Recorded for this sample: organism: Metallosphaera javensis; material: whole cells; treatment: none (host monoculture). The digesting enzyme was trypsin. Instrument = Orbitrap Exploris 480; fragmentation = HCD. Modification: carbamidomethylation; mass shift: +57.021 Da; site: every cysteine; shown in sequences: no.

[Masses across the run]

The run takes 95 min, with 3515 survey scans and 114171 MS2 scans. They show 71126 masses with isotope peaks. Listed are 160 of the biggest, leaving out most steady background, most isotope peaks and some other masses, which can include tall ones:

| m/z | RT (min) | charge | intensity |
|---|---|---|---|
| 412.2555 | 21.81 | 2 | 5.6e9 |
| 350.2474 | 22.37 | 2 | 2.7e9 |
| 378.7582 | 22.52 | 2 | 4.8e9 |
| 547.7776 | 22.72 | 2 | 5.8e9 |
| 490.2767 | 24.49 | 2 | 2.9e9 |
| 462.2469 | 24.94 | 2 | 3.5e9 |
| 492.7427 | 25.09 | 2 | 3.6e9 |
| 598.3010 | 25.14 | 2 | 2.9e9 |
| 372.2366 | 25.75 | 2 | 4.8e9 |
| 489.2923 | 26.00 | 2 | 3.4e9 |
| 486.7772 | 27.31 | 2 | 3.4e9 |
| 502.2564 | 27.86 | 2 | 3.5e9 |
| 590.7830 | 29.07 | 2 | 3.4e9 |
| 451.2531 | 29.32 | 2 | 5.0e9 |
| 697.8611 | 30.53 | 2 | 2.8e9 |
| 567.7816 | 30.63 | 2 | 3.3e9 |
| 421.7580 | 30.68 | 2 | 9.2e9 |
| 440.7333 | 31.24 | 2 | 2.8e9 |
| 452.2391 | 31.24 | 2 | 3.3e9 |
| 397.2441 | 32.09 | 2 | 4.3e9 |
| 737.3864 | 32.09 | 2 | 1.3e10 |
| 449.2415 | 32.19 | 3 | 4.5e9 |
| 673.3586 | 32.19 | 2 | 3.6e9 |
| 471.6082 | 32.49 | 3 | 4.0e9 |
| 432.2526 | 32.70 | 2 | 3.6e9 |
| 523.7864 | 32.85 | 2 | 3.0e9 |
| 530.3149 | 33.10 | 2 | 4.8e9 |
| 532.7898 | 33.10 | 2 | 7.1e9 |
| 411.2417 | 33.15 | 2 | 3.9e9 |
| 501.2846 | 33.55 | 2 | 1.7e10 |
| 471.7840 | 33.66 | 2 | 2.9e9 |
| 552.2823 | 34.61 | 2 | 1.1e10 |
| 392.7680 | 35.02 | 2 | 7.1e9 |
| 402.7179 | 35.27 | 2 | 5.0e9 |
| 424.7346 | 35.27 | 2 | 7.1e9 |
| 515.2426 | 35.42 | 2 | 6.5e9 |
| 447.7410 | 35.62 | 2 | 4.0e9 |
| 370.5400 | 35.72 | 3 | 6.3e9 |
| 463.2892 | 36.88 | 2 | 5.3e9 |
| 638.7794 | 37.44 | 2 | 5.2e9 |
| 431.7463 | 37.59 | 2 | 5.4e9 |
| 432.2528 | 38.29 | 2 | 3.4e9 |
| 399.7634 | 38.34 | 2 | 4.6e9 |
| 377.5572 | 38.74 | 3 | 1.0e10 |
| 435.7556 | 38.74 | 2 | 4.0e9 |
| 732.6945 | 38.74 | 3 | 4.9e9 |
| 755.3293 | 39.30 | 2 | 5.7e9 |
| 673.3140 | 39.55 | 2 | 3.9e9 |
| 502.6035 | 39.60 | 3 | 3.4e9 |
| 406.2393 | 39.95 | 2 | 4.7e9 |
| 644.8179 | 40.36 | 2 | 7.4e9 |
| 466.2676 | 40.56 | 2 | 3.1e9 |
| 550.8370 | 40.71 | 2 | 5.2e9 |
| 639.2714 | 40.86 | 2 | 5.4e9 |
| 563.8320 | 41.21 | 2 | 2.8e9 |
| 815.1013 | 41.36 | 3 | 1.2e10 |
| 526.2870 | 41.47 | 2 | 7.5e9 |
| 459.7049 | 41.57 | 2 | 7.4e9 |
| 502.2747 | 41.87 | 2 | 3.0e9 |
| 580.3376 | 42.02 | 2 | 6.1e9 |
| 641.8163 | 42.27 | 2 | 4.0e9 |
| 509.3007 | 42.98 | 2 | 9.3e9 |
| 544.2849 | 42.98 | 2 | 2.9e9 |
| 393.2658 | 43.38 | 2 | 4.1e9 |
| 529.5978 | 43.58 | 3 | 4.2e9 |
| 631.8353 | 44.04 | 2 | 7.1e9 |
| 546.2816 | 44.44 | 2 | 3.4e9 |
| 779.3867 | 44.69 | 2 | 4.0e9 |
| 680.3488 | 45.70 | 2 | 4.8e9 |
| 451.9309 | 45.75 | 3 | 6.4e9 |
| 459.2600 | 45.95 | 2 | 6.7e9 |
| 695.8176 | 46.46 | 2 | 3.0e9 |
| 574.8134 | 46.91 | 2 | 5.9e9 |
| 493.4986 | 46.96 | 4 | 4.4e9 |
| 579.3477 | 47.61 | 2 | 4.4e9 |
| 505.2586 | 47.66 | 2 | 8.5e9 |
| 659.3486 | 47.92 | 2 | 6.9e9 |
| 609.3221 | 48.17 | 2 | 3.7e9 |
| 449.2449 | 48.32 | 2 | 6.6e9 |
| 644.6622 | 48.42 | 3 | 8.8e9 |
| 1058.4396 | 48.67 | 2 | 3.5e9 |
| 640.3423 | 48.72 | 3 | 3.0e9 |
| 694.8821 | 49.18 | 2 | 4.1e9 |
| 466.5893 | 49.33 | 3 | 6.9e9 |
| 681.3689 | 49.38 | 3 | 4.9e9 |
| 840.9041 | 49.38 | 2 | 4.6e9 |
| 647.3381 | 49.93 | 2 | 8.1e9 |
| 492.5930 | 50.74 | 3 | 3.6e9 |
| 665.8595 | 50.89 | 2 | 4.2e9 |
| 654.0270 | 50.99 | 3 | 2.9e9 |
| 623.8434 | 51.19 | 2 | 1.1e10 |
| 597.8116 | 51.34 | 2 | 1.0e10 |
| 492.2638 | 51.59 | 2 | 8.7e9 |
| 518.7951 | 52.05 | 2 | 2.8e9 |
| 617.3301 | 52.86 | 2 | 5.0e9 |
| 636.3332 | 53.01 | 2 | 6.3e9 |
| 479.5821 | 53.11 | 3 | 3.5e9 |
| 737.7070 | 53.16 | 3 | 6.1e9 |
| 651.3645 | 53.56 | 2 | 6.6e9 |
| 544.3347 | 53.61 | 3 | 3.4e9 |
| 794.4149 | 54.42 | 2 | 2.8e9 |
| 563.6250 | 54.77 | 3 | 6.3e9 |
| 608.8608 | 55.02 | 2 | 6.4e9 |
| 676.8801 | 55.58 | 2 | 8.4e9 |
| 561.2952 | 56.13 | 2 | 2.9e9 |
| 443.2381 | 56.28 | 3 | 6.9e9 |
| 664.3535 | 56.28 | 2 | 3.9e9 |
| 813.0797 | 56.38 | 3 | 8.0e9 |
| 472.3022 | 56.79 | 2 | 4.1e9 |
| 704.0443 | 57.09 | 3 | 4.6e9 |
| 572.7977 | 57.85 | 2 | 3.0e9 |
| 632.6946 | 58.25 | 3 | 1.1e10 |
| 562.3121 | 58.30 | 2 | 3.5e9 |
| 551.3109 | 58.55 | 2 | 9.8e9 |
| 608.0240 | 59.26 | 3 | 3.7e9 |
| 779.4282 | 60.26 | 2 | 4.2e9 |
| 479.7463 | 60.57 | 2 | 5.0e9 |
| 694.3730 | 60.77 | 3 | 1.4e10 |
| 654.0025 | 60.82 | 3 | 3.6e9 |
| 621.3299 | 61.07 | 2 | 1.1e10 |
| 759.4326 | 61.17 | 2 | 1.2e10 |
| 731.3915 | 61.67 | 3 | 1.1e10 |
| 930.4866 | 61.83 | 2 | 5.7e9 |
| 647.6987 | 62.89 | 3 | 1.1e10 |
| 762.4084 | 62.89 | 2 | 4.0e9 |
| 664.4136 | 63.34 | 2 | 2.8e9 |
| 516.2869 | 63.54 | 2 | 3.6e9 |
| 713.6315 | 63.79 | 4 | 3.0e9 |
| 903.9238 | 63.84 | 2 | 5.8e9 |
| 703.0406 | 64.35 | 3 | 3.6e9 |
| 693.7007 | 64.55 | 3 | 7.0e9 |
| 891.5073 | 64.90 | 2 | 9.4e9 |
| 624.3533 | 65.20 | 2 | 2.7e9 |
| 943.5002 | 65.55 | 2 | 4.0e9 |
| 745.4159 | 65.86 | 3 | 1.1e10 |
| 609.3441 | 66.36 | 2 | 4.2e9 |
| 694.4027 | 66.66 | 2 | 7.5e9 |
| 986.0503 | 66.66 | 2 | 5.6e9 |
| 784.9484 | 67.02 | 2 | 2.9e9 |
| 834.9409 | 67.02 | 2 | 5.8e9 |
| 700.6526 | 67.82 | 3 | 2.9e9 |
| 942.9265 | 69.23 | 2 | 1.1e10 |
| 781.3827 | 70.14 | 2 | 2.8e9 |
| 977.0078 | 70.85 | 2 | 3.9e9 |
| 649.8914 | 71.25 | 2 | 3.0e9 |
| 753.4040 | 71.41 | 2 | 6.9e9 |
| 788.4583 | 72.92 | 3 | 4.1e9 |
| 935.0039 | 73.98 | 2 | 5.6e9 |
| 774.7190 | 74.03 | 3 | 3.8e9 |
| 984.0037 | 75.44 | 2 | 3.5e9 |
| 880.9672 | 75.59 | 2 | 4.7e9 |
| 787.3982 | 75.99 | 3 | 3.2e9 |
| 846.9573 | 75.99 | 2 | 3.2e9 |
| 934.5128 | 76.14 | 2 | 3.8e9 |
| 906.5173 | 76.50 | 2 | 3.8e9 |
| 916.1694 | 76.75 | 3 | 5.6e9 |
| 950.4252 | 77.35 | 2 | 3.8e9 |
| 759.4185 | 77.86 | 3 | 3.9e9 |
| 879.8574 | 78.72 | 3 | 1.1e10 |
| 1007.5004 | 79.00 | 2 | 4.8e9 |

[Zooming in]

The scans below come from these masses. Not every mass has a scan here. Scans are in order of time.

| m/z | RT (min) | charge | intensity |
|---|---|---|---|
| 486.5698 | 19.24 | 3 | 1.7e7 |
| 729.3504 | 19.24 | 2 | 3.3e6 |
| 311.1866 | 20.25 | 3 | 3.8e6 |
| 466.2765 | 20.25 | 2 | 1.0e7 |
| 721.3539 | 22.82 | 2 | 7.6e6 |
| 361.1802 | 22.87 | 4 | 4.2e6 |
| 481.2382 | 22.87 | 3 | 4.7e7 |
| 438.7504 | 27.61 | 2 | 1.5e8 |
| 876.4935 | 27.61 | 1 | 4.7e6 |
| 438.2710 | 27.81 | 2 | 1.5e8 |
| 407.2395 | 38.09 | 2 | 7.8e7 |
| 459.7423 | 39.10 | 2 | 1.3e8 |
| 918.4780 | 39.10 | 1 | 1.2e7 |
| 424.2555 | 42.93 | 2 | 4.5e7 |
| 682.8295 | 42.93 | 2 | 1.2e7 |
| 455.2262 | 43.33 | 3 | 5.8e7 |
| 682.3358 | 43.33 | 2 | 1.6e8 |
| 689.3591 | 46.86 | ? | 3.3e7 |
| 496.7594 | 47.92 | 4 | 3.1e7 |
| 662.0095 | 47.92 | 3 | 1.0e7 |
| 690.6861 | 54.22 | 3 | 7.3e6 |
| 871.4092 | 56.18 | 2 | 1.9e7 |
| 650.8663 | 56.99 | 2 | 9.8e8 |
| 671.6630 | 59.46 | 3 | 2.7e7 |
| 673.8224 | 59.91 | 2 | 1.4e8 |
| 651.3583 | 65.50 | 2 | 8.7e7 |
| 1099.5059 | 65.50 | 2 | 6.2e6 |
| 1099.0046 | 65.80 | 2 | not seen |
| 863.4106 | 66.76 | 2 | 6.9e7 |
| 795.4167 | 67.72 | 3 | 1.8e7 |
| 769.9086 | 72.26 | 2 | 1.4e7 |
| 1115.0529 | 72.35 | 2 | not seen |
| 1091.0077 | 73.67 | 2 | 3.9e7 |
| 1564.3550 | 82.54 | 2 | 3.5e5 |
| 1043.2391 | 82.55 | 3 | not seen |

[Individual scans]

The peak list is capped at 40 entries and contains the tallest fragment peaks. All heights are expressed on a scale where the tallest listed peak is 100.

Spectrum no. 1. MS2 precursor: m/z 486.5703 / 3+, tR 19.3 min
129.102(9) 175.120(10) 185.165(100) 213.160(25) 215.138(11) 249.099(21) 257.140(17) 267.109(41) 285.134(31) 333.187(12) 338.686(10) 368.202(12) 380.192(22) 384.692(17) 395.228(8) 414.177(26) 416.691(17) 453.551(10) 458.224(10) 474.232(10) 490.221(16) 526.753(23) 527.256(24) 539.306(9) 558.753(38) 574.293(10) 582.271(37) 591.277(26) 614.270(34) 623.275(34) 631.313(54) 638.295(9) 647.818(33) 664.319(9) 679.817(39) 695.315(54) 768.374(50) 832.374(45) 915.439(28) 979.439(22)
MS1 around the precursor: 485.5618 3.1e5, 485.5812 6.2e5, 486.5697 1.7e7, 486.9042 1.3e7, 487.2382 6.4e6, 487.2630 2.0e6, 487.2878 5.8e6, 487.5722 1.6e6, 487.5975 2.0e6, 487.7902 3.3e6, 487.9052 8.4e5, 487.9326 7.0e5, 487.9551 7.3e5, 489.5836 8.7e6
Putative peptide: VLEHFHGGTM[Oxidation]TGR
Probability correct: 99%
Close rivals: none found
Marked peaks:
175.120: y1
185.165: a2
213.160: b2
249.099: int. EH-H2O
257.140: int. HF-CO
267.109: int. EH
285.134: int. HF
333.187: y3
380.192: int. LEH
384.692: y8-CH4SO 2+
414.177: int. EHF
416.691: y8 2+
458.224: y9-CH4SO 2+
490.221: y9 2+
526.753: y10-CH4SO 2+
527.256: y10-CH4SO 2+ isotope
558.753: y10 2+
574.293: y6-CH4SO
591.277: y11-CH4SO 2+
614.270: y11-H2O 2+
623.275: y11 2+
631.313: y7-CH4SO
638.295: y6
647.818: y12-CH4SO 2+
679.817: y12 2+
695.315: y7
768.374: y8-CH4SO
832.374: y8
915.439: y9-CH4SO
979.439: y9

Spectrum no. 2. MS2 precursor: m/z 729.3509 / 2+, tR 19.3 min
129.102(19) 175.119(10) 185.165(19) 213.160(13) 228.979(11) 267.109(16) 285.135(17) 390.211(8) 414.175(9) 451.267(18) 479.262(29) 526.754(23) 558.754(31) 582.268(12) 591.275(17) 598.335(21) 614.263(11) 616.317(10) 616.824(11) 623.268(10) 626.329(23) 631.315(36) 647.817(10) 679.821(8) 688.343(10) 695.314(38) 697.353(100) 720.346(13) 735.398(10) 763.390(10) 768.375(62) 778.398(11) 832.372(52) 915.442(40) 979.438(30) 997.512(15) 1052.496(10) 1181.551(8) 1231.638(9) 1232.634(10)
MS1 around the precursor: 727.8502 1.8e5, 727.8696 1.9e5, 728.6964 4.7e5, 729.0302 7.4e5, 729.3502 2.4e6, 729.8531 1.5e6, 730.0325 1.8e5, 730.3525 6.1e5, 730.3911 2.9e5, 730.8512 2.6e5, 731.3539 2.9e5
The same neutral mass as scan 1, in a different charge state and at about the same time. The peaks in common include that scan's b2, y1, y7, y8, y9, y10 2+ and y12 2+.
Putative peptide: VLEHFHGGTM[Oxidation]TGR
Probability correct: 99%
Close rivals: none found
Marked peaks:
175.119: y1
185.165: a2
213.160: b2
414.175: int. EHF
451.267: a4
479.262: b4
526.754: y10-CH4SO 2+
558.754: y10 2+
598.335: a5
614.263: y11-H2O 2+
626.329: b5
631.315: y7-CH4SO
647.817: y12-CH4SO 2+
679.821: y12 2+
695.314: y7
697.353: p-CH4SO 2+
720.346: p-H2O 2+
735.398: a6
763.390: b6
768.375: y8-CH4SO
832.372: y8
915.442: y9-CH4SO
979.438: y9
1052.496: y10-CH4SO
1181.551: y11-CH4SO

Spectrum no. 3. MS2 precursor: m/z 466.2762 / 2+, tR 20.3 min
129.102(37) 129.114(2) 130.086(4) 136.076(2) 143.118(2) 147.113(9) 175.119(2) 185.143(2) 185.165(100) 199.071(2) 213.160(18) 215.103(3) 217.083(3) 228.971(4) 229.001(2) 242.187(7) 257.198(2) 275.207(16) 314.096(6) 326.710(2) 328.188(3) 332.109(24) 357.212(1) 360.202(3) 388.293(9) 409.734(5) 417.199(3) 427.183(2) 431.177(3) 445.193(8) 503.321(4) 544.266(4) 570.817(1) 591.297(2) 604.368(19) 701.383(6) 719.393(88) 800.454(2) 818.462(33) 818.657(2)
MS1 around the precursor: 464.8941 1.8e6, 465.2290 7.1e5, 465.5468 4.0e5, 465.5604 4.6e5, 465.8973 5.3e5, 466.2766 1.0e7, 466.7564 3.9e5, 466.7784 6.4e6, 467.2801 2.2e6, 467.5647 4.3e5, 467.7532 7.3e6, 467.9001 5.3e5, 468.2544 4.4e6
Putative peptide: LVDTDLKK
Probability correct: 99%
Close rivals: none found
Marked peaks:
129.102: y1-H2O
130.086: y1-NH3
147.113: y1
185.165: a2
199.071: int. DT-H2O
213.160: b2
215.103: int. VD
217.083: int. DT
242.187: int. LK
257.198: y2-H2O
275.207: y2
314.096: int. DTD-H2O
328.188: b3
332.109: int. DTD
357.212: int. DLK
360.202: y6 2+
388.293: y3
409.734: y7 2+
431.177: int. VDTD
445.193: int. DTDL
503.321: y4
544.266: b5
604.368: y5
701.383: y6-H2O
719.393: y6
800.454: y7-H2O
818.462: y7

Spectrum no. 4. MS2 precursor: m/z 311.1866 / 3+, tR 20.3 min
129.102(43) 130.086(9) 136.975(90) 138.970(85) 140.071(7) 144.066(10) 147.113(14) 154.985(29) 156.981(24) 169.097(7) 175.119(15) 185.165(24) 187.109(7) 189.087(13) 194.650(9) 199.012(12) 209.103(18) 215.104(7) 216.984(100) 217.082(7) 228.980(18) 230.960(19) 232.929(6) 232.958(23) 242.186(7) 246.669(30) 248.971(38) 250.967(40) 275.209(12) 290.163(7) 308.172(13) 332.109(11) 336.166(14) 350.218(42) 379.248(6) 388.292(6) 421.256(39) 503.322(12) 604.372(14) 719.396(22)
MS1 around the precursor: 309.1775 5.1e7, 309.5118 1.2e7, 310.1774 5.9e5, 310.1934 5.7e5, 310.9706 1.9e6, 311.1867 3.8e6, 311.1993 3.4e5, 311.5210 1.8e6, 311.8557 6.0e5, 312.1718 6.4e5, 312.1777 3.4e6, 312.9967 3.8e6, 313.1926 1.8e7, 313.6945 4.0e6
Same neutral mass as scan 3, at another charge and at about the same time. Recurring here: that scan's y1, y2, y3, y4, y5 and y6.
Putative peptide: LVDTDLKK
Probability correct: 90%
Close rivals: none found
Marked peaks:
129.102: y1-H2O
130.086: y1-NH3
147.113: y1
185.165: a2
194.650: y3 2+
275.209: y2
388.292: y3
503.322: y4
604.372: y5
719.396: y6

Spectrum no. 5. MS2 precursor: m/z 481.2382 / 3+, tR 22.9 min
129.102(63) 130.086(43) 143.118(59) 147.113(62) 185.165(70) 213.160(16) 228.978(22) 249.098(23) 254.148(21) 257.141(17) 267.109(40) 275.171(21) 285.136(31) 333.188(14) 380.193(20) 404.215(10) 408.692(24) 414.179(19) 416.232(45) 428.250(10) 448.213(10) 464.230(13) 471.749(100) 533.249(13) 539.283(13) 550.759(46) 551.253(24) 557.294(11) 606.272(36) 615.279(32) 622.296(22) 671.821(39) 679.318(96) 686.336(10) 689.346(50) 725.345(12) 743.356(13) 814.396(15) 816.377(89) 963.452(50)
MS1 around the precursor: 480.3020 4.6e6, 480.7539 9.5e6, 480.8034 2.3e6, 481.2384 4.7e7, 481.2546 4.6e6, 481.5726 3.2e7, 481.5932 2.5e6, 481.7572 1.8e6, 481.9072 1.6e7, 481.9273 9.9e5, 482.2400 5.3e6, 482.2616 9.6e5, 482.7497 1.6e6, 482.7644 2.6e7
Compared with scan 2, the neutral mass is about 15.99 Da lighter. The peaks in common include that scan's b2. Shifted by that mass, divided by the ion's charge: scan 2's y7 to 679.318, y8 to 816.377, y9 to 963.452, y10 2+ to 550.759, y12 2+ to 671.821.
Putative peptide: VLEHFHGGTMTGR
Probability correct: 99%
Close rivals: none found
Marked peaks:
185.165: a2
213.160: b2
249.098: int. EH-H2O
257.141: int. HF-CO
267.109: int. EH
285.136: int. HF
333.188: y3
380.193: int. LEH
408.692: y8 2+
414.179: int. EHF
448.213: y12 3+
464.230: y4
550.759: y10 2+
606.272: y11-H2O 2+
615.279: y11 2+
622.296: y6
671.821: y12 2+
679.318: y7
816.377: y8
963.452: y9

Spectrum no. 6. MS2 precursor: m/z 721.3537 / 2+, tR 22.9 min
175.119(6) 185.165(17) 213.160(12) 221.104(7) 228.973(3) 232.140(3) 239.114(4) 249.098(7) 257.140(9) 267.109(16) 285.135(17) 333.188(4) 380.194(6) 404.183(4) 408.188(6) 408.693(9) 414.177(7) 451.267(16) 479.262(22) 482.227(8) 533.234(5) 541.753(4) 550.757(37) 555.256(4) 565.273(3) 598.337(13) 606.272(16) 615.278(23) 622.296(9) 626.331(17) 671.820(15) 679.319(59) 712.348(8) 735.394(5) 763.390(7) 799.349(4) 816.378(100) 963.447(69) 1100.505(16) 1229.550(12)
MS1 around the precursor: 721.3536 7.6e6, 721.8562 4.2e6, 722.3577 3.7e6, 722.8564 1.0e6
The same neutral mass as scan 5, in a different charge state and at about the same time. Shared peaks include scan 5's y6, y7, y8, y8 2+, y9, y10 2+, y11 2+ and y12 2+.
Putative peptide: VLEHFHGGTMTGR
Probability correct: 99%
Close rivals: none found
Marked peaks:
175.119: y1
185.165: a2
213.160: b2
232.140: y2
239.114: int. EH-CO
249.098: int. EH-H2O
257.140: int. HF-CO
267.109: int. EH
285.135: int. HF
333.188: y3
380.194: int. LEH
408.693: y8 2+
414.177: int. EHF
451.267: a4
479.262: b4
482.227: y9 2+
541.753: y10-H2O 2+
550.757: y10 2+
565.273: y5
598.337: a5
606.272: y11-H2O 2+
615.278: y11 2+
622.296: y6
626.331: b5
671.820: y12 2+
679.319: y7
712.348: p-H2O 2+
735.394: a6
763.390: b6
799.349: y8-NH3
816.378: y8
963.447: y9
1100.505: y10
1229.550: y11

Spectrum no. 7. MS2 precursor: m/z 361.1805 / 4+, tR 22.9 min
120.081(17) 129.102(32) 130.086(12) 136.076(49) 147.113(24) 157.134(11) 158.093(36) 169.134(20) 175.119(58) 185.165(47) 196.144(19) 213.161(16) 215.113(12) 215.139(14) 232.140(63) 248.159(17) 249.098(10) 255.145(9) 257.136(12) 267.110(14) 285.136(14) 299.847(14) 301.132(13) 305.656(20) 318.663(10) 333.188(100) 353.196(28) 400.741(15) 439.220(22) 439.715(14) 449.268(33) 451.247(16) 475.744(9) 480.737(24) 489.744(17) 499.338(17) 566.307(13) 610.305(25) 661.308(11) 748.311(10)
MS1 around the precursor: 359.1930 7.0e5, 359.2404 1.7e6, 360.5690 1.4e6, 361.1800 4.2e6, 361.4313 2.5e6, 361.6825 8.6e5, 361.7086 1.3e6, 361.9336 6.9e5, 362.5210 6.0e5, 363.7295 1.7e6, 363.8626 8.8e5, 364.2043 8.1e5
The same neutral mass as scan 6, at another charge and at about the same time. The peaks in common include that scan's b2, y1, y2 and y3.
Putative peptide: VLEHFHGGTMTGR
Probability correct: 99%
Close rivals: none found
Marked peaks:
120.081: immonium F
158.093: y1-NH3
175.119: y1
185.165: a2
213.161: b2
215.113: y2-NH3
232.140: y2
249.098: int. EH-H2O
267.110: int. EH
285.136: int. HF
333.188: y3
439.220: b8 2+
480.737: b9-H2O 2+
489.744: b9 2+
661.308: y7-H2O

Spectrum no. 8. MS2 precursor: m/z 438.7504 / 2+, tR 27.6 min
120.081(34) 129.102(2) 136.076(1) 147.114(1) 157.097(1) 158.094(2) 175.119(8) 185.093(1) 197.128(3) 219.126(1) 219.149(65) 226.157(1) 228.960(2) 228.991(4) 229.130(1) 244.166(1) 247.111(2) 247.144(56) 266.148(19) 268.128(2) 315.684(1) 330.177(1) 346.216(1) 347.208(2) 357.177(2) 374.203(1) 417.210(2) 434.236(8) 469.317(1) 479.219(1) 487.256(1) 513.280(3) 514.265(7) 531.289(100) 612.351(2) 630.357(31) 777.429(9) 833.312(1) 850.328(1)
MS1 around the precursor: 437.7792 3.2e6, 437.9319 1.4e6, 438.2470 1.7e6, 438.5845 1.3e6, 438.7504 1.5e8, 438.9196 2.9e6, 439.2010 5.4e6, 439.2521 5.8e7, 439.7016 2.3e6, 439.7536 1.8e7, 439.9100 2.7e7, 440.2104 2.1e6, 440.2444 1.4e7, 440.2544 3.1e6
Putative peptide: VFVPSTAR
Probability correct: 95%
Close rivals: none found
Marked peaks:
120.081: immonium F
157.097: int. PS-CO
158.094: y1-NH3
175.119: y1
185.093: int. PS
197.128: int. VP
219.149: a2
229.130: b2-H2O
247.144: b2
266.148: y5 2+
315.684: y6 2+
330.177: y3-NH3
346.216: b3
347.208: y3
357.177: int. PSTA
417.210: y4-NH3
434.236: y4
513.280: y5-H2O
514.265: y5-NH3
531.289: y5
612.351: y6-H2O
630.357: y6
777.429: y7

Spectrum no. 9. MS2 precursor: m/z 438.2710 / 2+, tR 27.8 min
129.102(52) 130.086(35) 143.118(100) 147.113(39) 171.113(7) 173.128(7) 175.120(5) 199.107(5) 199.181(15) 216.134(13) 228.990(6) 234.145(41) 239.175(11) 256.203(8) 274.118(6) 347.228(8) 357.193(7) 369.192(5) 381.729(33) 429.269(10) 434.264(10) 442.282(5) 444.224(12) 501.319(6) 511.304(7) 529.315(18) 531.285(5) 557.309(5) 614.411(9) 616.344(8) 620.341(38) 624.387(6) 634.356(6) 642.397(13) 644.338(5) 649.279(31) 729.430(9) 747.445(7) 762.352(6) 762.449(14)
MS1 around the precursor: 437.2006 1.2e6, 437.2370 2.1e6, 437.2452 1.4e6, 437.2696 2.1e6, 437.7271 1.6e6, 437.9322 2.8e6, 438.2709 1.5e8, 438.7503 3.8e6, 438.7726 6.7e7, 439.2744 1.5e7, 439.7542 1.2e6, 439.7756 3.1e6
Putative peptide: no reliable match

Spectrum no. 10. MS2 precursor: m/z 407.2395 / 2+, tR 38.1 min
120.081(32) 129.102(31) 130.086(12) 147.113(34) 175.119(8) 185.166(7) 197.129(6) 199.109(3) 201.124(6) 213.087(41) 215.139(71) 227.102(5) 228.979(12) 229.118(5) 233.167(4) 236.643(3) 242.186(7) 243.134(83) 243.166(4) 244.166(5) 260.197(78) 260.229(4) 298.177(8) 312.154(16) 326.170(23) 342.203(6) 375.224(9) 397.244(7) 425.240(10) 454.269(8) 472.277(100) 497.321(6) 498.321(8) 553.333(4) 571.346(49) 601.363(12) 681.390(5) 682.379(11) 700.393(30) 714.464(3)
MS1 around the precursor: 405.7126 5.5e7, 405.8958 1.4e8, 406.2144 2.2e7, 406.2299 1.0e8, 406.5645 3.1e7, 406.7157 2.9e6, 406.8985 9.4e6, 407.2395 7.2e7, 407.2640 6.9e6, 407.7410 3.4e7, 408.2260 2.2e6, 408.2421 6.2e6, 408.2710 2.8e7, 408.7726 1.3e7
Putative peptide: IEVPDLK
Probability correct: 95%
Close rivals: none found
Marked peaks:
129.102: y1-H2O
130.086: y1-NH3
147.113: y1
197.129: int. VP
201.124: int. EV-CO
213.087: int. PD
215.139: a2
229.118: int. EV
236.643: y4 2+
242.186: y2-H2O
243.134: b2
260.197: y2
312.154: int. VPD
326.170: int. EVP
342.203: b3
375.224: y3
425.240: int. VPDL
454.269: y4-H2O
472.277: y4
553.333: y5-H2O
571.346: y5
682.379: y6-H2O
700.393: y6

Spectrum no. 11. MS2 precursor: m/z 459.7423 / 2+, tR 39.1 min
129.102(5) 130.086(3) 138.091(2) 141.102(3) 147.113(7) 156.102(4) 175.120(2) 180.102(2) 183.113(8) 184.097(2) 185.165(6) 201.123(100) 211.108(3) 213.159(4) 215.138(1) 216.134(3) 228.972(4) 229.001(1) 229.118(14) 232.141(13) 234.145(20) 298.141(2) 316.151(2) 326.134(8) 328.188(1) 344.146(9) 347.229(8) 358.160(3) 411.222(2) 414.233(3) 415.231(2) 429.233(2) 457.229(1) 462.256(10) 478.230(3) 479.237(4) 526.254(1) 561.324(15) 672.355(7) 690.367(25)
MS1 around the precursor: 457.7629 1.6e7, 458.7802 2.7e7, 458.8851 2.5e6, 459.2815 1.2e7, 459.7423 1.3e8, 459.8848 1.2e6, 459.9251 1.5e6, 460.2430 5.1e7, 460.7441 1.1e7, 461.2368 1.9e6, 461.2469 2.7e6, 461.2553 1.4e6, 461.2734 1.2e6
Putative peptide: DLEVDISK
Probability correct: 99%
Close rivals: none found
Marked peaks:
129.102: y1-H2O
130.086: y1-NH3
147.113: y1
201.123: a2
211.108: b2-H2O
216.134: y2-H2O
229.118: b2
234.145: y2
298.141: int. DIS-H2O
316.151: int. DIS
326.134: int. EVD-H2O
328.188: int. VDI
344.146: int. EVD
347.229: y3
358.160: b3
429.233: a4
457.229: b4
462.256: y4
561.324: y5
672.355: y6-H2O
690.367: y6

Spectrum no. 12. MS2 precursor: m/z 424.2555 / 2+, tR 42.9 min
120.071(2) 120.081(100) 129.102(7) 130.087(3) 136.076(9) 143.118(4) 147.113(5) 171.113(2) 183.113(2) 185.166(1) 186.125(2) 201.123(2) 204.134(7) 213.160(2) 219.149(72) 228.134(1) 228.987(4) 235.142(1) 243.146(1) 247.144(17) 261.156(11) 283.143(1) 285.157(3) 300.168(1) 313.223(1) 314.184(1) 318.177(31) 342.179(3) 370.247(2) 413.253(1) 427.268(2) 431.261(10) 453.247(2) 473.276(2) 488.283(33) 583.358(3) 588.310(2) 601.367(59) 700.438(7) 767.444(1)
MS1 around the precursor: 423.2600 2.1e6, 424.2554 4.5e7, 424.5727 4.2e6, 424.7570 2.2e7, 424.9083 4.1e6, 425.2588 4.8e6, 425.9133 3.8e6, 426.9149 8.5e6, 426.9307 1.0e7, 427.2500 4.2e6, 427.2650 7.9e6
Putative peptide: FVLGIGGGK
Probability correct: 99%
Close rivals: none found
Marked peaks:
120.081: immonium F
129.102: y1-H2O
130.087: y1-NH3
143.118: int. LG-CO
147.113: y1
171.113: int. LG
185.166: int. VL-CO
186.125: y2-H2O
204.134: y2
213.160: int. VL
219.149: a2
228.134: int. GIG
243.146: y3-H2O
247.144: b2
261.156: y3
285.157: int. GIGG
300.168: y4-H2O
318.177: y4
431.261: y5
488.283: y6
601.367: y7
700.438: y8

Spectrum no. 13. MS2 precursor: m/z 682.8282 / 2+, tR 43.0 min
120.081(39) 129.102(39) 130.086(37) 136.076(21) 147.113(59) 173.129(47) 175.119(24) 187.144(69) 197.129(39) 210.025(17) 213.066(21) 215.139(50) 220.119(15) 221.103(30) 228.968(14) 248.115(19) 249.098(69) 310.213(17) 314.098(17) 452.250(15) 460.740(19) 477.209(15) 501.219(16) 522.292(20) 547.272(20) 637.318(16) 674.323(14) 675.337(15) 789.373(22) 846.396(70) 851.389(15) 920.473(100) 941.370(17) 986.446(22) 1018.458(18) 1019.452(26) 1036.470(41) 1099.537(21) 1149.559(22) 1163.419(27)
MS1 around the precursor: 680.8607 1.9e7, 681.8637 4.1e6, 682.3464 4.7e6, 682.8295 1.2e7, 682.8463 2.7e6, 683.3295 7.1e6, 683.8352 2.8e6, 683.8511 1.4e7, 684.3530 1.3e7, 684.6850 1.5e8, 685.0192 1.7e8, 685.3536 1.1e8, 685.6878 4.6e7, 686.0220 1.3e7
Putative peptide: QHLDSFN[Deamidated]DFIK
Probability correct: 99%
Close rivals: none found
Marked peaks:
120.081: immonium F
129.102: y1-H2O
130.086: y1-NH3
147.113: y1
248.115: b2-H2O
249.098: b2-NH3
477.209: b4-NH3
522.292: y4
637.318: y5
674.323: p-NH3 2+
941.370: b8-NH3
986.446: y8
1099.537: y9

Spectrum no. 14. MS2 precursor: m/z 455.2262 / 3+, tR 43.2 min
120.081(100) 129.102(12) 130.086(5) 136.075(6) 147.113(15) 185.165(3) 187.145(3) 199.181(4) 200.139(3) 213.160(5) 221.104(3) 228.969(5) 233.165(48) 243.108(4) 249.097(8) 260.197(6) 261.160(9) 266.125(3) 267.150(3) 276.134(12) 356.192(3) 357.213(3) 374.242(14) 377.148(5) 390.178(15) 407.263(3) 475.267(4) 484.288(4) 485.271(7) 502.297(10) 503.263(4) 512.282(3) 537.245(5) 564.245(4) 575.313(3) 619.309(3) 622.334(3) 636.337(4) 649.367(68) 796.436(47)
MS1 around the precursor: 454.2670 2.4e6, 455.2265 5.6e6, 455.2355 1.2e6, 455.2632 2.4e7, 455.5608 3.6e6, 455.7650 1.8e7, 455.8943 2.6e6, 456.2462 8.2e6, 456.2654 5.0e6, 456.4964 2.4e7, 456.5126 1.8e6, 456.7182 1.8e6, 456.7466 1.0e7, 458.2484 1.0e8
Putative peptide: QHLDSFNDFIK
Probability correct: 99%
Close rivals: none found
Marked peaks:
120.081: immonium F
129.102: y1-H2O
130.086: y1-NH3
147.113: y1
249.097: b2-NH3
260.197: y2
266.125: b2
377.148: int. FND
407.263: y3
564.245: b5-NH3
619.309: y5-NH3
636.337: y5

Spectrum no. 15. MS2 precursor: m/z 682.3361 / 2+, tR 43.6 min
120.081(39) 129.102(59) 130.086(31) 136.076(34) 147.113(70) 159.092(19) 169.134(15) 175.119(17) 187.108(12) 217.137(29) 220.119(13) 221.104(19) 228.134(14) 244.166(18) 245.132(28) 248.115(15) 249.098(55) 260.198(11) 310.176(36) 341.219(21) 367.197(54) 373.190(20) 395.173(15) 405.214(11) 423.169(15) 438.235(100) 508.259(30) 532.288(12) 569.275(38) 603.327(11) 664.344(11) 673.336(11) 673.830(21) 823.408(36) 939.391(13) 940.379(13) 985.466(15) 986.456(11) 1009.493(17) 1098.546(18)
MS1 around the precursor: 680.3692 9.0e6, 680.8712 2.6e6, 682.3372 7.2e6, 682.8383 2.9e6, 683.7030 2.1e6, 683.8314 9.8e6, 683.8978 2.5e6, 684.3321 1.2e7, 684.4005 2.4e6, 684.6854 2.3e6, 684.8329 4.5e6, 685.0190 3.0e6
Relative to scan 13, this peptide measures about 0.98 Da lighter. Shared peaks include that scan's y1. Shifted by that mass: scan 13's y8 to 985.466, y9 to 1098.546.
Putative peptide: QHLDSFNDFIK
Probability correct: 90%
Close rivals: none found
Marked peaks:
120.081: immonium F
129.102: y1-H2O
130.086: y1-NH3
147.113: y1
248.115: b2-H2O
249.098: b2-NH3
260.198: y2
673.336: p-H2O 2+
673.830: p-NH3 2+
939.391: b8-H2O
940.379: b8-NH3
985.466: y8
1098.546: y9

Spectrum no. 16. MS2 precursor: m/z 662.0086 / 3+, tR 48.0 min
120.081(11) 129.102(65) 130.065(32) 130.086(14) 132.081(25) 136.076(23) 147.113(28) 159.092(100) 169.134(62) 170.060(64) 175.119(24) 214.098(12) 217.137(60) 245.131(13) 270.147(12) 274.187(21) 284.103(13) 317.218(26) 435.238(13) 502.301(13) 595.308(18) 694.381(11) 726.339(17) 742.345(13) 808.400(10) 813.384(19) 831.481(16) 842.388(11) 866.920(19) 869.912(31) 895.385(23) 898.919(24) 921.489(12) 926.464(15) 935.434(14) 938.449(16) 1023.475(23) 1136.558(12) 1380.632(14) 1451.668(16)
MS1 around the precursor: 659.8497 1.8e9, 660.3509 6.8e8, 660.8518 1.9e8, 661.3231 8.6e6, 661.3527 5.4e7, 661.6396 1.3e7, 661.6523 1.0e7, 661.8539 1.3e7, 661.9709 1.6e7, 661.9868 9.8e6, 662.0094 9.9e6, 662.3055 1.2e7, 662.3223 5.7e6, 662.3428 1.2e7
Putative peptide: VKDQMLETILAHEDVSR
Probability correct: 90%
Close rivals: none found
Marked peaks:
175.119: y1
742.345: y6
813.384: y7
869.912: y15-H2O 2+
926.464: y8

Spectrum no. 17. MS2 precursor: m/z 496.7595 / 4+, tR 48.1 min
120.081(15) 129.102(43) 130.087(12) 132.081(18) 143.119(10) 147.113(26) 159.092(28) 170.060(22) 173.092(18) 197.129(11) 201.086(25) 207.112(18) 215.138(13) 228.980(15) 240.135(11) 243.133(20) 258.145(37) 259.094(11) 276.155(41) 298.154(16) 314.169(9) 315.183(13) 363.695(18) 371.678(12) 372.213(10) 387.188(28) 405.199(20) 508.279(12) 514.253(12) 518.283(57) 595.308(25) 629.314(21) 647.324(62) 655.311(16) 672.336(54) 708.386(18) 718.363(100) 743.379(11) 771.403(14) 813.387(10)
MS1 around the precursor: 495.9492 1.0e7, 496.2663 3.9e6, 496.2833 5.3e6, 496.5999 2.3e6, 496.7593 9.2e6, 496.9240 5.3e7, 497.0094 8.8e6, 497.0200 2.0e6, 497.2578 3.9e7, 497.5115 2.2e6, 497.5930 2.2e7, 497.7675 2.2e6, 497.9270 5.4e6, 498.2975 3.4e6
Putative peptide: VKDQMLETILAHEDVSR
Probability correct: 60%
Close rivals: none found
Marked peaks:
371.678: y6 2+
813.387: y7
Probable second peptide in the scan: WKIDEVAELEEK/3 at m/z 496.92, with y1 147.113, y2 276.155, b2 315.183, y3 405.199, y4 518.283, y5 647.324, b5 672.336, y6 718.363, b6 771.403

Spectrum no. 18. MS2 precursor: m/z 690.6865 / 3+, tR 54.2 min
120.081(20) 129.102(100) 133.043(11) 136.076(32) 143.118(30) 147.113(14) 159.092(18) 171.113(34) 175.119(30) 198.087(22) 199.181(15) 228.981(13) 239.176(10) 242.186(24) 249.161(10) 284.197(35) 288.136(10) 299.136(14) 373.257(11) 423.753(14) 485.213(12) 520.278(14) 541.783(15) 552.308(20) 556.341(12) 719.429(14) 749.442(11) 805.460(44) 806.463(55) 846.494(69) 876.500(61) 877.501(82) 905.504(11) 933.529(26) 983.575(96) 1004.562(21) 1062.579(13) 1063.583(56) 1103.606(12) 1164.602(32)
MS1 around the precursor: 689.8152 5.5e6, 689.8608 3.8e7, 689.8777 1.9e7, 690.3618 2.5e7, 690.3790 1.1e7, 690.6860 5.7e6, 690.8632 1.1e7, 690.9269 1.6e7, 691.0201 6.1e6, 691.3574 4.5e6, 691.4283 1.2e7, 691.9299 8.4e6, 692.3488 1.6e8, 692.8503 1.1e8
Putative peptide: GLLLGACGYCASPPHLNIR picked at isotope +1
Probability correct: 90%
Close rivals: none found
Marked peaks:
133.043: immonium C(cam)
136.076: immonium Y
143.118: a2
171.113: b2
175.119: y1
284.197: b3
423.753: y7 2+
749.442: y6
846.494: y7
933.529: y8
1004.562: y9
1164.602: y10

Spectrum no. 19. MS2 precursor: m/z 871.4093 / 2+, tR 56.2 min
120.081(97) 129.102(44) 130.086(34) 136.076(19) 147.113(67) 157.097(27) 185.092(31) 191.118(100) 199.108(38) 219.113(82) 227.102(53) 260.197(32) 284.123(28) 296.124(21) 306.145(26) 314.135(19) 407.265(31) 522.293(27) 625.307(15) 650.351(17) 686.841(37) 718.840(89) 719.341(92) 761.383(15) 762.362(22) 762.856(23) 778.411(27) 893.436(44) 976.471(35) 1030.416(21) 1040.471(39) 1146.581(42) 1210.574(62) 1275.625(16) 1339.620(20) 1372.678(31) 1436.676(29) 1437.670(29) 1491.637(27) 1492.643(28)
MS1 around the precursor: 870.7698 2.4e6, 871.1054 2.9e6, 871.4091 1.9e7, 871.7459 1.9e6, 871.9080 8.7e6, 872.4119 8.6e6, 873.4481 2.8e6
Putative peptide: AFSPEGLM[Oxidation]DQQDFLK
Probability correct: 99%
Close rivals: none found
Marked peaks:
120.081: immonium F
129.102: y1-H2O
130.086: y1-NH3
147.113: y1
157.097: int. SP-CO
185.092: int. SP
191.118: a2
199.108: int. PE-CO
219.113: b2
227.102: int. PE
260.197: y2
284.123: int. PEG
296.124: int. SPE-H2O
306.145: b3
314.135: int. SPE
407.265: y3
522.293: y4
650.351: y5
686.841: y12-CH4SO 2+
718.840: y12 2+
719.341: y12 2+ isotope
761.383: y6-NH3
762.362: y13 2+
778.411: y6
893.436: y7
976.471: y8-CH4SO
1040.471: y8
1146.581: y10-CH4SO
1210.574: y10
1275.625: y11-CH4SO
1339.620: y11
1372.678: y12-CH4SO
1436.676: y12
1437.670: y12 isotope

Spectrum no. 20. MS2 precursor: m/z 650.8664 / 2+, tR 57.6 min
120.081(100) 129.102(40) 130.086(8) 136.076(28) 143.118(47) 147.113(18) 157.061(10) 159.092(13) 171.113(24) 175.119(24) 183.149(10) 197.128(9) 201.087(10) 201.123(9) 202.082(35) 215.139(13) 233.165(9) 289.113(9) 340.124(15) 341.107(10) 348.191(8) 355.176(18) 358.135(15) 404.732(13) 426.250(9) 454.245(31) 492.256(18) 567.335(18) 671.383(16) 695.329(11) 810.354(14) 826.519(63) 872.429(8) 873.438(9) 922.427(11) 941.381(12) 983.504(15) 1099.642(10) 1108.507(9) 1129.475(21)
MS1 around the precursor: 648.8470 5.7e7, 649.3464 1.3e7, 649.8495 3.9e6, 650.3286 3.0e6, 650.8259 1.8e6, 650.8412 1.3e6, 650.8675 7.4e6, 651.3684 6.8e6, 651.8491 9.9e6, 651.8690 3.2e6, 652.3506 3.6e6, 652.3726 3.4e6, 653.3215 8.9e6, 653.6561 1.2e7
Putative peptide: SNSSVPAWVILK
Probability correct: 90%
Close rivals: none found
Marked peaks:
129.102: y1-H2O
130.086: y1-NH3
147.113: y1
159.092: immonium W
202.082: b2
289.113: b3
355.176: int. PAW
358.135: b4-H2O
454.245: int. VPAW
826.519: y7
1099.642: y10

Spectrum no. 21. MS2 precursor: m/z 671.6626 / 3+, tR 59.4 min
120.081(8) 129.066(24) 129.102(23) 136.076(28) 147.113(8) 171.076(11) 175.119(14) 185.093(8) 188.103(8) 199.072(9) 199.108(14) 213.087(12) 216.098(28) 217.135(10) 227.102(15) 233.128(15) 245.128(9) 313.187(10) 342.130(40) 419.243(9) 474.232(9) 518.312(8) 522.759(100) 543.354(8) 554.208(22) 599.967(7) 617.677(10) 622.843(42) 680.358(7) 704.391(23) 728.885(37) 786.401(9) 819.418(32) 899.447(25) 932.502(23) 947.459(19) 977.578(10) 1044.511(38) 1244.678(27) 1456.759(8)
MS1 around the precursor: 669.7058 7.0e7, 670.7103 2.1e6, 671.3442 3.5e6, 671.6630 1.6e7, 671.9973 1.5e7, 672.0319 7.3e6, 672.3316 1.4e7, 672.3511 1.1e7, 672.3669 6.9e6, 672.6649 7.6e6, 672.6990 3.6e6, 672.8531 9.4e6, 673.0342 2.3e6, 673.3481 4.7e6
Putative peptide: TNPEDPDPSKIDWVMLR
Probability correct: 99%
Close rivals: none found
Marked peaks:
175.119: y1
185.093: int. PS
188.103: a2
199.072: b2-NH3
199.108: int. PE-CO
213.087: int. DP
216.098: b2
227.102: int. PE
313.187: int. PSK
342.130: int. PED
419.243: y3
518.312: y4
554.208: int. PEDPD
599.967: y15 3+
622.843: y10 2+
680.358: y11 2+
704.391: y5
728.885: y12 2+
786.401: y13 2+
819.418: y6
899.447: y15 2+
932.502: y7
947.459: y16-H2O 2+
1244.678: y10
1456.759: y12

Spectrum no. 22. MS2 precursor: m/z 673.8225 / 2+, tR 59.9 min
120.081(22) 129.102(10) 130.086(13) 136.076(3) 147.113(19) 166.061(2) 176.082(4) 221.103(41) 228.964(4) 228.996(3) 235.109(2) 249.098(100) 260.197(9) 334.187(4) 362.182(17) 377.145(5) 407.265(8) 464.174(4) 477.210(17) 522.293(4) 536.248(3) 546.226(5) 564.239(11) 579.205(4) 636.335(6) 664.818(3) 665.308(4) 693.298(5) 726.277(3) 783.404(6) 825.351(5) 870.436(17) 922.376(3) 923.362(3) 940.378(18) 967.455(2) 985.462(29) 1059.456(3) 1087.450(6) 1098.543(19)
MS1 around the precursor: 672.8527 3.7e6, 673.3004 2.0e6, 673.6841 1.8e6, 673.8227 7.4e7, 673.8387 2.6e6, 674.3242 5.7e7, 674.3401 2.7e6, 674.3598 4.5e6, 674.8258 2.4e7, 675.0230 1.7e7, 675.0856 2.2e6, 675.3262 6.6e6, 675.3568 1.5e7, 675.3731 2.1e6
Compared with scan 14, the neutral mass is about 17.03 Da lighter. Shared peaks include that scan's y1, y2, y3 and y5. Moved by the same mass: scan 14's b2 to 249.098.
Putative peptide: [Gln->pyro-Glu]-QHLDSFNDFIK
Probability correct: 99%
Close rivals: none found
Marked peaks:
120.081: immonium F
129.102: y1-H2O
130.086: y1-NH3
147.113: y1
221.103: a2
235.109: int. SF
249.098: b2
260.197: y2
334.187: a3
362.182: b3
377.145: int. FND
407.265: y3
464.174: int. DSFN
477.210: b4
522.293: y4
536.248: a5
546.226: b5-H2O
564.239: b5
636.335: y5
664.818: p-H2O 2+
665.308: p-NH3 2+
693.298: b6-H2O
783.404: y6
825.351: b7
870.436: y7
922.376: b8-H2O
940.378: b8
967.455: y8-H2O
985.462: y8
1059.456: a9
1087.450: b9
1098.543: y9

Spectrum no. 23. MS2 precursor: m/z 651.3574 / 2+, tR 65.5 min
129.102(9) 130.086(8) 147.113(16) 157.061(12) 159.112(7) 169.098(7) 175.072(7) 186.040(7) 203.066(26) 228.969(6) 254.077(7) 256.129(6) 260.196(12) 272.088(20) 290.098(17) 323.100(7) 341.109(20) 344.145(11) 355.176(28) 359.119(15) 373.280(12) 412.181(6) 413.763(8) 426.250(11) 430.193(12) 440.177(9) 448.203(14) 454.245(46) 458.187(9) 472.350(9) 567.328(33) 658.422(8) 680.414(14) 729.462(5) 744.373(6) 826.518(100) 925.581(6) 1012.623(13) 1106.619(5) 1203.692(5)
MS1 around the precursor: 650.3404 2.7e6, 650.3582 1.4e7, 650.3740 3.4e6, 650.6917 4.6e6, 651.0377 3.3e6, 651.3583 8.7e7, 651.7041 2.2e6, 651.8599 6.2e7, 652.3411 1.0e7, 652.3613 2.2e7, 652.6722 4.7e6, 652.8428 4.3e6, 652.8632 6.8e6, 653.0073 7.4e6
Relative to scan 20, this peptide measures about 0.98 Da heavier. Recurring here: that scan's y1 and y7. Shifted by that mass: scan 20's b2 to 203.066, b3 to 290.098.
Putative peptide: SN[Deamidated]SSVPAWVILK
Probability correct: 95%
Close rivals: none found
Marked peaks:
129.102: y1-H2O
130.086: y1-NH3
147.113: y1
169.098: int. PA
175.072: a2
186.040: b2-NH3
203.066: b2
260.196: y2
272.088: b3-H2O
290.098: b3
355.176: int. PAW
359.119: b4-H2O
373.280: y3
413.763: y7 2+
454.245: int. VPAW
458.187: b5-H2O
472.350: y4
567.328: int. PAWVI
658.422: y5
680.414: int. PAWVIL
729.462: y6
826.518: y7
925.581: y8
1012.623: y9

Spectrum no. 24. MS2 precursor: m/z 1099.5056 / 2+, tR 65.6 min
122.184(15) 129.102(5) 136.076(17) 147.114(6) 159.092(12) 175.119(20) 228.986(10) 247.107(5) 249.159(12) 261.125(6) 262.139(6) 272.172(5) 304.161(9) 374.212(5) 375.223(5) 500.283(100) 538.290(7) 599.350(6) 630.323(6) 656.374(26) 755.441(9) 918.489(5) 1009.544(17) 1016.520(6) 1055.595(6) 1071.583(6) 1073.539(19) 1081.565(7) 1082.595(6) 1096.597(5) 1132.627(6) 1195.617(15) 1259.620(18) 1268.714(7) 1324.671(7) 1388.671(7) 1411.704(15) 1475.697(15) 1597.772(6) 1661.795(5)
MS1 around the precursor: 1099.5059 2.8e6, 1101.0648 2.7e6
Putative peptide: LYDGSWSEWGNM[Oxidation]VGVPVER picked at isotope +1
Probability correct: 99%
Close rivals: none found
Marked peaks:
136.076: immonium Y
159.092: immonium W
175.119: y1
249.159: a2
304.161: y2
500.283: y4
599.350: y5
656.374: y6
755.441: y7
1009.544: y10-CH4SO
1016.520: y9
1073.539: y10
1195.617: y11-CH4SO
1259.620: y11
1324.671: y12-CH4SO
1388.671: y12
1411.704: y13-CH4SO
1475.697: y13
1597.772: y14-CH4SO

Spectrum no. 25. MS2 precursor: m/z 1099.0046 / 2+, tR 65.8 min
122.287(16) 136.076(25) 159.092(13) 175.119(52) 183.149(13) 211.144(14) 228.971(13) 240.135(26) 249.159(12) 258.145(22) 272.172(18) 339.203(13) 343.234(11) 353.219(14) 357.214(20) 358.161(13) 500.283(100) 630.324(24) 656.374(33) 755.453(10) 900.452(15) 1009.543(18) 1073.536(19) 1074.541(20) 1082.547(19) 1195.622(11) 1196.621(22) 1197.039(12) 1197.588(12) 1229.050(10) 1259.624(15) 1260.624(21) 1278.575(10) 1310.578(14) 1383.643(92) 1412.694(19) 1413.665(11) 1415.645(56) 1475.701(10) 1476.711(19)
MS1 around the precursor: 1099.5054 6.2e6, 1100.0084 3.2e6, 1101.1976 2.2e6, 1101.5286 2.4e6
Putative peptide: LYDGSWSEWGNM[Oxidation]VGVPVER
Probability correct: 90%
Close rivals: none found
Marked peaks:
136.076: immonium Y
159.092: immonium W
175.119: y1
249.159: a2
353.219: int. VGVP
500.283: y4
630.324: y11 2+
656.374: y6
755.453: y7
1009.543: y10-CH4SO
1073.536: y10
1074.541: y10 isotope
1195.622: y11-CH4SO
1259.624: y11
1260.624: y11 isotope
1475.701: y13

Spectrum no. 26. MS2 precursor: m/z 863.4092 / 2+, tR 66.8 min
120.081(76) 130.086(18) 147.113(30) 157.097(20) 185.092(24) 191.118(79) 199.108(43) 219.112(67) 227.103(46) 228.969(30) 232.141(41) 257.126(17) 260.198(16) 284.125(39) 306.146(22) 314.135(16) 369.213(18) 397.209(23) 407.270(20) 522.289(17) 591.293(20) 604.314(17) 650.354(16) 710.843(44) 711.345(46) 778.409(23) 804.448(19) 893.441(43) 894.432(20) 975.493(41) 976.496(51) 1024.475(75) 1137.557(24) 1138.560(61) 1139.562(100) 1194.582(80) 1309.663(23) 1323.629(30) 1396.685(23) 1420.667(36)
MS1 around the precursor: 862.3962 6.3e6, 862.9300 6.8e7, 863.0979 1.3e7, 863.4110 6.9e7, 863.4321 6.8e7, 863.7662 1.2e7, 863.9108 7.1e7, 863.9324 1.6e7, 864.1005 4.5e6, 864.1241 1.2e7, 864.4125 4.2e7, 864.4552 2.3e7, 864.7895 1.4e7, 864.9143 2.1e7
Against scan 19, the neutral mass is about 16.00 Da lighter. Shared peaks include that scan's b3, y1, y2, y3, y4, y5, y6 and y7. Shifted by that mass, divided by the ion's charge: scan 19's y8 to 1024.475, y10 to 1194.582, y11 to 1323.629, y12 to 1420.667, y12 2+ to 710.843.
Putative peptide: AFSPEGLMDQQDFLK
Probability correct: 99%
Close rivals: none found
Marked peaks:
120.081: immonium F
130.086: y1-NH3
147.113: y1
157.097: int. SP-CO
185.092: int. SP
191.118: a2
199.108: int. PE-CO
219.112: b2
227.103: int. PE
257.126: int. QQ
260.198: y2
284.125: int. PEG
306.146: b3
314.135: int. SPE
397.209: int. PEGL
407.270: y3
522.289: y4
650.354: y5
710.843: y12 2+
711.345: y12 2+ isotope
778.409: y6
893.441: y7
1024.475: y8
1137.557: y9
1194.582: y10
1323.629: y11
1420.667: y12

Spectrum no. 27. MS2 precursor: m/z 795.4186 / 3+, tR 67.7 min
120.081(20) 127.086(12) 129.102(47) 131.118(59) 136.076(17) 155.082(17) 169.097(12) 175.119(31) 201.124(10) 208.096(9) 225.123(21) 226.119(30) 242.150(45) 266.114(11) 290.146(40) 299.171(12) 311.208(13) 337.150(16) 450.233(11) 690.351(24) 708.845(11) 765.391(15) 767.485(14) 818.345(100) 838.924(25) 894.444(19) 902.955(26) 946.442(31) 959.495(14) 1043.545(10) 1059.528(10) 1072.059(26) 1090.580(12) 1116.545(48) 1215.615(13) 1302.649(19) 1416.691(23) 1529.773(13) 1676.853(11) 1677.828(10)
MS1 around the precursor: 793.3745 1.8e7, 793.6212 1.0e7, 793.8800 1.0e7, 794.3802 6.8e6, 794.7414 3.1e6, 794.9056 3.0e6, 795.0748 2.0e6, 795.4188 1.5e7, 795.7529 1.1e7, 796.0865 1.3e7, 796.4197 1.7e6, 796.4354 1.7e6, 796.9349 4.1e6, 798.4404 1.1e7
Putative peptide: LQGPALQFLNSVGIKPMANDDR
Probability correct: 99%
Close rivals: none found
Marked peaks:
120.081: immonium F
127.086: int. GP-CO
155.082: int. GP
169.097: int. PA
175.119: y1
225.123: b2-NH3
226.119: int. GPA
242.150: b2
290.146: y2
299.171: b3
450.233: b5-NH3
708.845: y13 2+
765.391: y14 2+
818.345: y7
838.924: y15 2+
894.444: y16-NH3 2+
902.955: y16 2+
946.442: y8
959.495: y17 2+
1043.545: y19 2+
1059.528: y9
1072.059: y20 2+
1116.545: y10
1215.615: y11
1302.649: y12
1416.691: y13
1529.773: y14
1676.853: y15

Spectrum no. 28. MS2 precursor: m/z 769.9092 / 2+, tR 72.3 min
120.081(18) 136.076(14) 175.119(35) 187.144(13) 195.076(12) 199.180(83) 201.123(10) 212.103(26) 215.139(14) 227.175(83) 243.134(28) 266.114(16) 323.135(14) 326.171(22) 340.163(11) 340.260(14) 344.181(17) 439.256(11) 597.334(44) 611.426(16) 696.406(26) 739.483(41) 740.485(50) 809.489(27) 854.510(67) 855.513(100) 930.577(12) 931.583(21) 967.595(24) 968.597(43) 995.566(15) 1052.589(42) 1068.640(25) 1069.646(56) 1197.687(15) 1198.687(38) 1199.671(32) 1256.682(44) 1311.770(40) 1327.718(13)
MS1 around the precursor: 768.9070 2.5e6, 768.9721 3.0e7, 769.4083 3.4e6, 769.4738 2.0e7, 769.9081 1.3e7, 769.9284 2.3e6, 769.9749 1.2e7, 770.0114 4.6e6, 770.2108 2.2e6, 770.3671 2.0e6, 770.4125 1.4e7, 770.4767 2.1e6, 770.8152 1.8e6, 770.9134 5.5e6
Putative peptide: NPAGFGWIVPLPDR
Probability correct: 99%
Close rivals: none found
Marked peaks:
120.081: immonium F
175.119: y1
195.076: b2-NH3
212.103: b2
266.114: b3-NH3
323.135: b4-NH3
326.171: int. LPD
340.163: b4
597.334: y5
696.406: y6
809.489: y7
995.566: y8
1052.589: y9
1256.682: y11
1327.718: y12

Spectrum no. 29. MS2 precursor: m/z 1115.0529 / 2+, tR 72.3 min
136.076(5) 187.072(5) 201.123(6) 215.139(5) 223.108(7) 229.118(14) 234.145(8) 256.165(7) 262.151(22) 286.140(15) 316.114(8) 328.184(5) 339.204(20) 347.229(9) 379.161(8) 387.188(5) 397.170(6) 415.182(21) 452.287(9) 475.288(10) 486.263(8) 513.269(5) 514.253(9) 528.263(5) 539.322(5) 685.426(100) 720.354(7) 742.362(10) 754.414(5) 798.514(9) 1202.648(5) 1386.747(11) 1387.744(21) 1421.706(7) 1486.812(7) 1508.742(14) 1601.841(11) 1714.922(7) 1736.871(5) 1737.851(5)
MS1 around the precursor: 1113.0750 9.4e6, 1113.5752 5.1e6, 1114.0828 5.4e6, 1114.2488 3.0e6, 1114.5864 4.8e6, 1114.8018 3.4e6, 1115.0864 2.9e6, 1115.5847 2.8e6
Putative peptide: SYQIDISGTTETLVTLEDSR picked at isotope +1
Probability correct: 90%
Close rivals: none found
Marked peaks:
136.076: immonium Y
223.108: a2
262.151: y2
379.161: b3
720.354: b6
1421.706: y13
1508.742: b14
1736.871: y16

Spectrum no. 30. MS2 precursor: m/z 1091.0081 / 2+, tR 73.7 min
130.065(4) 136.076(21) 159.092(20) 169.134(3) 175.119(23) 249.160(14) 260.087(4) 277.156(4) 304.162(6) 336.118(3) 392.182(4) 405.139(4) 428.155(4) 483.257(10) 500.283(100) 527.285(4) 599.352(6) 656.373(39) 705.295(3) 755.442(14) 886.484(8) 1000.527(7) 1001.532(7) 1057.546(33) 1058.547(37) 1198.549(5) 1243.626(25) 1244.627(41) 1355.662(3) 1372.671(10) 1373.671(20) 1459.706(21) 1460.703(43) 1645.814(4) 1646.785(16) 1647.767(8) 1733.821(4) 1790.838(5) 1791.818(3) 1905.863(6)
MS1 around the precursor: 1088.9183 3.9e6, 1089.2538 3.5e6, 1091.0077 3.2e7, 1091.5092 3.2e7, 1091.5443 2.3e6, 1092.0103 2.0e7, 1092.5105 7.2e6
Against scan 25, this peptide measures about 15.99 Da lighter. The peaks in common include scan 25's y1, y4, y6 and y7. Moved by the same mass: that scan's y10 to 1057.546, y11 to 1243.626, y13 to 1459.706.
Putative peptide: LYDGSWSEWGNMVGVPVER
Probability correct: 99%
Close rivals: none found
Marked peaks:
136.076: immonium Y
159.092: immonium W
175.119: y1
249.160: a2
260.087: int. DGS
277.156: b2
304.162: y2
336.118: int. YDG
392.182: b3
483.257: y4-NH3
500.283: y4
599.352: y5
656.373: y6
755.442: y7
886.484: y8
1000.527: y9
1001.532: y9 isotope
1057.546: y10
1058.547: y10 isotope
1243.626: y11
1372.671: y12
1459.706: y13

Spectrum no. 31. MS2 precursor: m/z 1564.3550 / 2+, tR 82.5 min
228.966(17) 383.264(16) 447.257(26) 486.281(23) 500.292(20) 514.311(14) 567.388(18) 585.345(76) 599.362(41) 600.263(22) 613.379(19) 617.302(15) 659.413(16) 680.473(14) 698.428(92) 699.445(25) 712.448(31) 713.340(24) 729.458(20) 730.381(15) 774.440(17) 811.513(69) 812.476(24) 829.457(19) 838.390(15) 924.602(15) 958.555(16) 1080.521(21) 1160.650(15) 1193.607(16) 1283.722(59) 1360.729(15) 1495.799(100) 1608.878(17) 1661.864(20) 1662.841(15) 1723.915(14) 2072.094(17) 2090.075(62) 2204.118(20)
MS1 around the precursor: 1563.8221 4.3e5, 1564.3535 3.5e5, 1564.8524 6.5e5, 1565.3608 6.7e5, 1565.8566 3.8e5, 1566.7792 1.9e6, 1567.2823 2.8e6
Putative peptide: VVIAMALLLNPSMIVSDEATTALDVITQAK
Probability correct: 90%
Close rivals: none found
Marked peaks:
383.264: b4
447.257: y4
514.311: b5
585.345: b6
659.413: y6
698.428: b7
774.440: y7
811.513: b8
924.602: b9
958.555: y9
1160.650: y11
1360.729: y13
1661.864: y16
2072.094: y20-H2O
2090.075: y20
2204.118: y21
Probable second peptide in the scan: NIGNFAIVVESFLDIPDPEASAVALEIVGK/2 at m/z 1564.33, with b6 617.302, b8 829.457, y13 1283.722, y15 1495.799, y16 1608.878, y17 1723.915

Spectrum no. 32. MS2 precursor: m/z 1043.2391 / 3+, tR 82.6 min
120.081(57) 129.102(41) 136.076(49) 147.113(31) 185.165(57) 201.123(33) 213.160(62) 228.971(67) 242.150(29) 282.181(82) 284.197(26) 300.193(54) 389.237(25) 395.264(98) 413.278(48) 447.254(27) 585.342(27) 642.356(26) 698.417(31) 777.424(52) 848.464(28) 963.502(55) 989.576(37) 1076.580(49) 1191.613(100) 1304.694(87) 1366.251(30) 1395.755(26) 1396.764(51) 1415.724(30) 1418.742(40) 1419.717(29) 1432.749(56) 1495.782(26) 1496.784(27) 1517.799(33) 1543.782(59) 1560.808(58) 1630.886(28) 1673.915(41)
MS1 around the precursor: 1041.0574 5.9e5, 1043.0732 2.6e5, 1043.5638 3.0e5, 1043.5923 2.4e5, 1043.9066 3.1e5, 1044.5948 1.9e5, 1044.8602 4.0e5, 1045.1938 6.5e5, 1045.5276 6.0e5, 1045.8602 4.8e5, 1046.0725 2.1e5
The same neutral mass as scan 31, in a different charge state and at about the same time. Recurring here: scan 31's b6, b7 and y4.
Putative peptide: VVIAMALLLNPSMIVSDEATTALDVITQAK
Probability correct: 60%
Close rivals: none found
Marked peaks:
129.102: y1-H2O
147.113: y1
201.123: y2-NH3
447.254: y4
585.342: b6
698.417: b7

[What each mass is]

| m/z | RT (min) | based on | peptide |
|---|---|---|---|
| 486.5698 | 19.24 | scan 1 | VLEHFHGGTM[Oxidation]TGR |
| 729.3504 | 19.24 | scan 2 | VLEHFHGGTM[Oxidation]TGR |
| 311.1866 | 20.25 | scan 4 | LVDTDLKK |
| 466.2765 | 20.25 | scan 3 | LVDTDLKK |
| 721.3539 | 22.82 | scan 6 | VLEHFHGGTMTGR |
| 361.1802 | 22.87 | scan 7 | VLEHFHGGTMTGR |
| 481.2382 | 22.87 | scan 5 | VLEHFHGGTMTGR |
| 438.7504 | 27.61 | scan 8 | VFVPSTAR |
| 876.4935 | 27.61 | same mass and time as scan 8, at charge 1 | VFVPSTAR |
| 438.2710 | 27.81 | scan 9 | unknown |
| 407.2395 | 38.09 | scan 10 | IEVPDLK |
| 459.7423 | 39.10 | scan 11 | DLEVDISK |
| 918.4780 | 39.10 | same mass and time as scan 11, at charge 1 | DLEVDISK |
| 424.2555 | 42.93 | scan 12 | FVLGIGGGK |
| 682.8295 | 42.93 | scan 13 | QHLDSFN[Deamidated]DFIK |
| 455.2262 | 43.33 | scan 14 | QHLDSFNDFIK |
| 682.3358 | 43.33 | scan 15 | QHLDSFNDFIK |
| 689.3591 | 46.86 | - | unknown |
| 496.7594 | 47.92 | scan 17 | VKDQMLETILAHEDVSR (uncertain) |
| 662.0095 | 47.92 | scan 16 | VKDQMLETILAHEDVSR |
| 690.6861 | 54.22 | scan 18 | GLLLGACGYCASPPHLNIR picked at isotope +1 |
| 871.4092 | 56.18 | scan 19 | AFSPEGLM[Oxidation]DQQDFLK |
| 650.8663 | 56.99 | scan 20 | SNSSVPAWVILK |
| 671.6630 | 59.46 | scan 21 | TNPEDPDPSKIDWVMLR |
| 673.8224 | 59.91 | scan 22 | [Gln->pyro-Glu]-QHLDSFNDFIK |
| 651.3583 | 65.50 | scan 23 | SN[Deamidated]SSVPAWVILK |
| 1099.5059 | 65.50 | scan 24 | LYDGSWSEWGNM[Oxidation]VGVPVER picked at isotope +1 |
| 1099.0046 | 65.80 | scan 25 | LYDGSWSEWGNM[Oxidation]VGVPVER |
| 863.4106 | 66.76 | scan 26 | AFSPEGLMDQQDFLK |
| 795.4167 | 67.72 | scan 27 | LQGPALQFLNSVGIKPMANDDR |
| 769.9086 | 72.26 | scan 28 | NPAGFGWIVPLPDR |
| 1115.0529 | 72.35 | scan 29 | SYQIDISGTTETLVTLEDSR picked at isotope +1 |
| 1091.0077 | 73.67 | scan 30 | LYDGSWSEWGNMVGVPVER |
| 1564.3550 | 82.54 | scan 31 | VVIAMALLLNPSMIVSDEATTALDVITQAK |
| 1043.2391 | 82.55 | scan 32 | VVIAMALLLNPSMIVSDEATTALDVITQAK (uncertain) |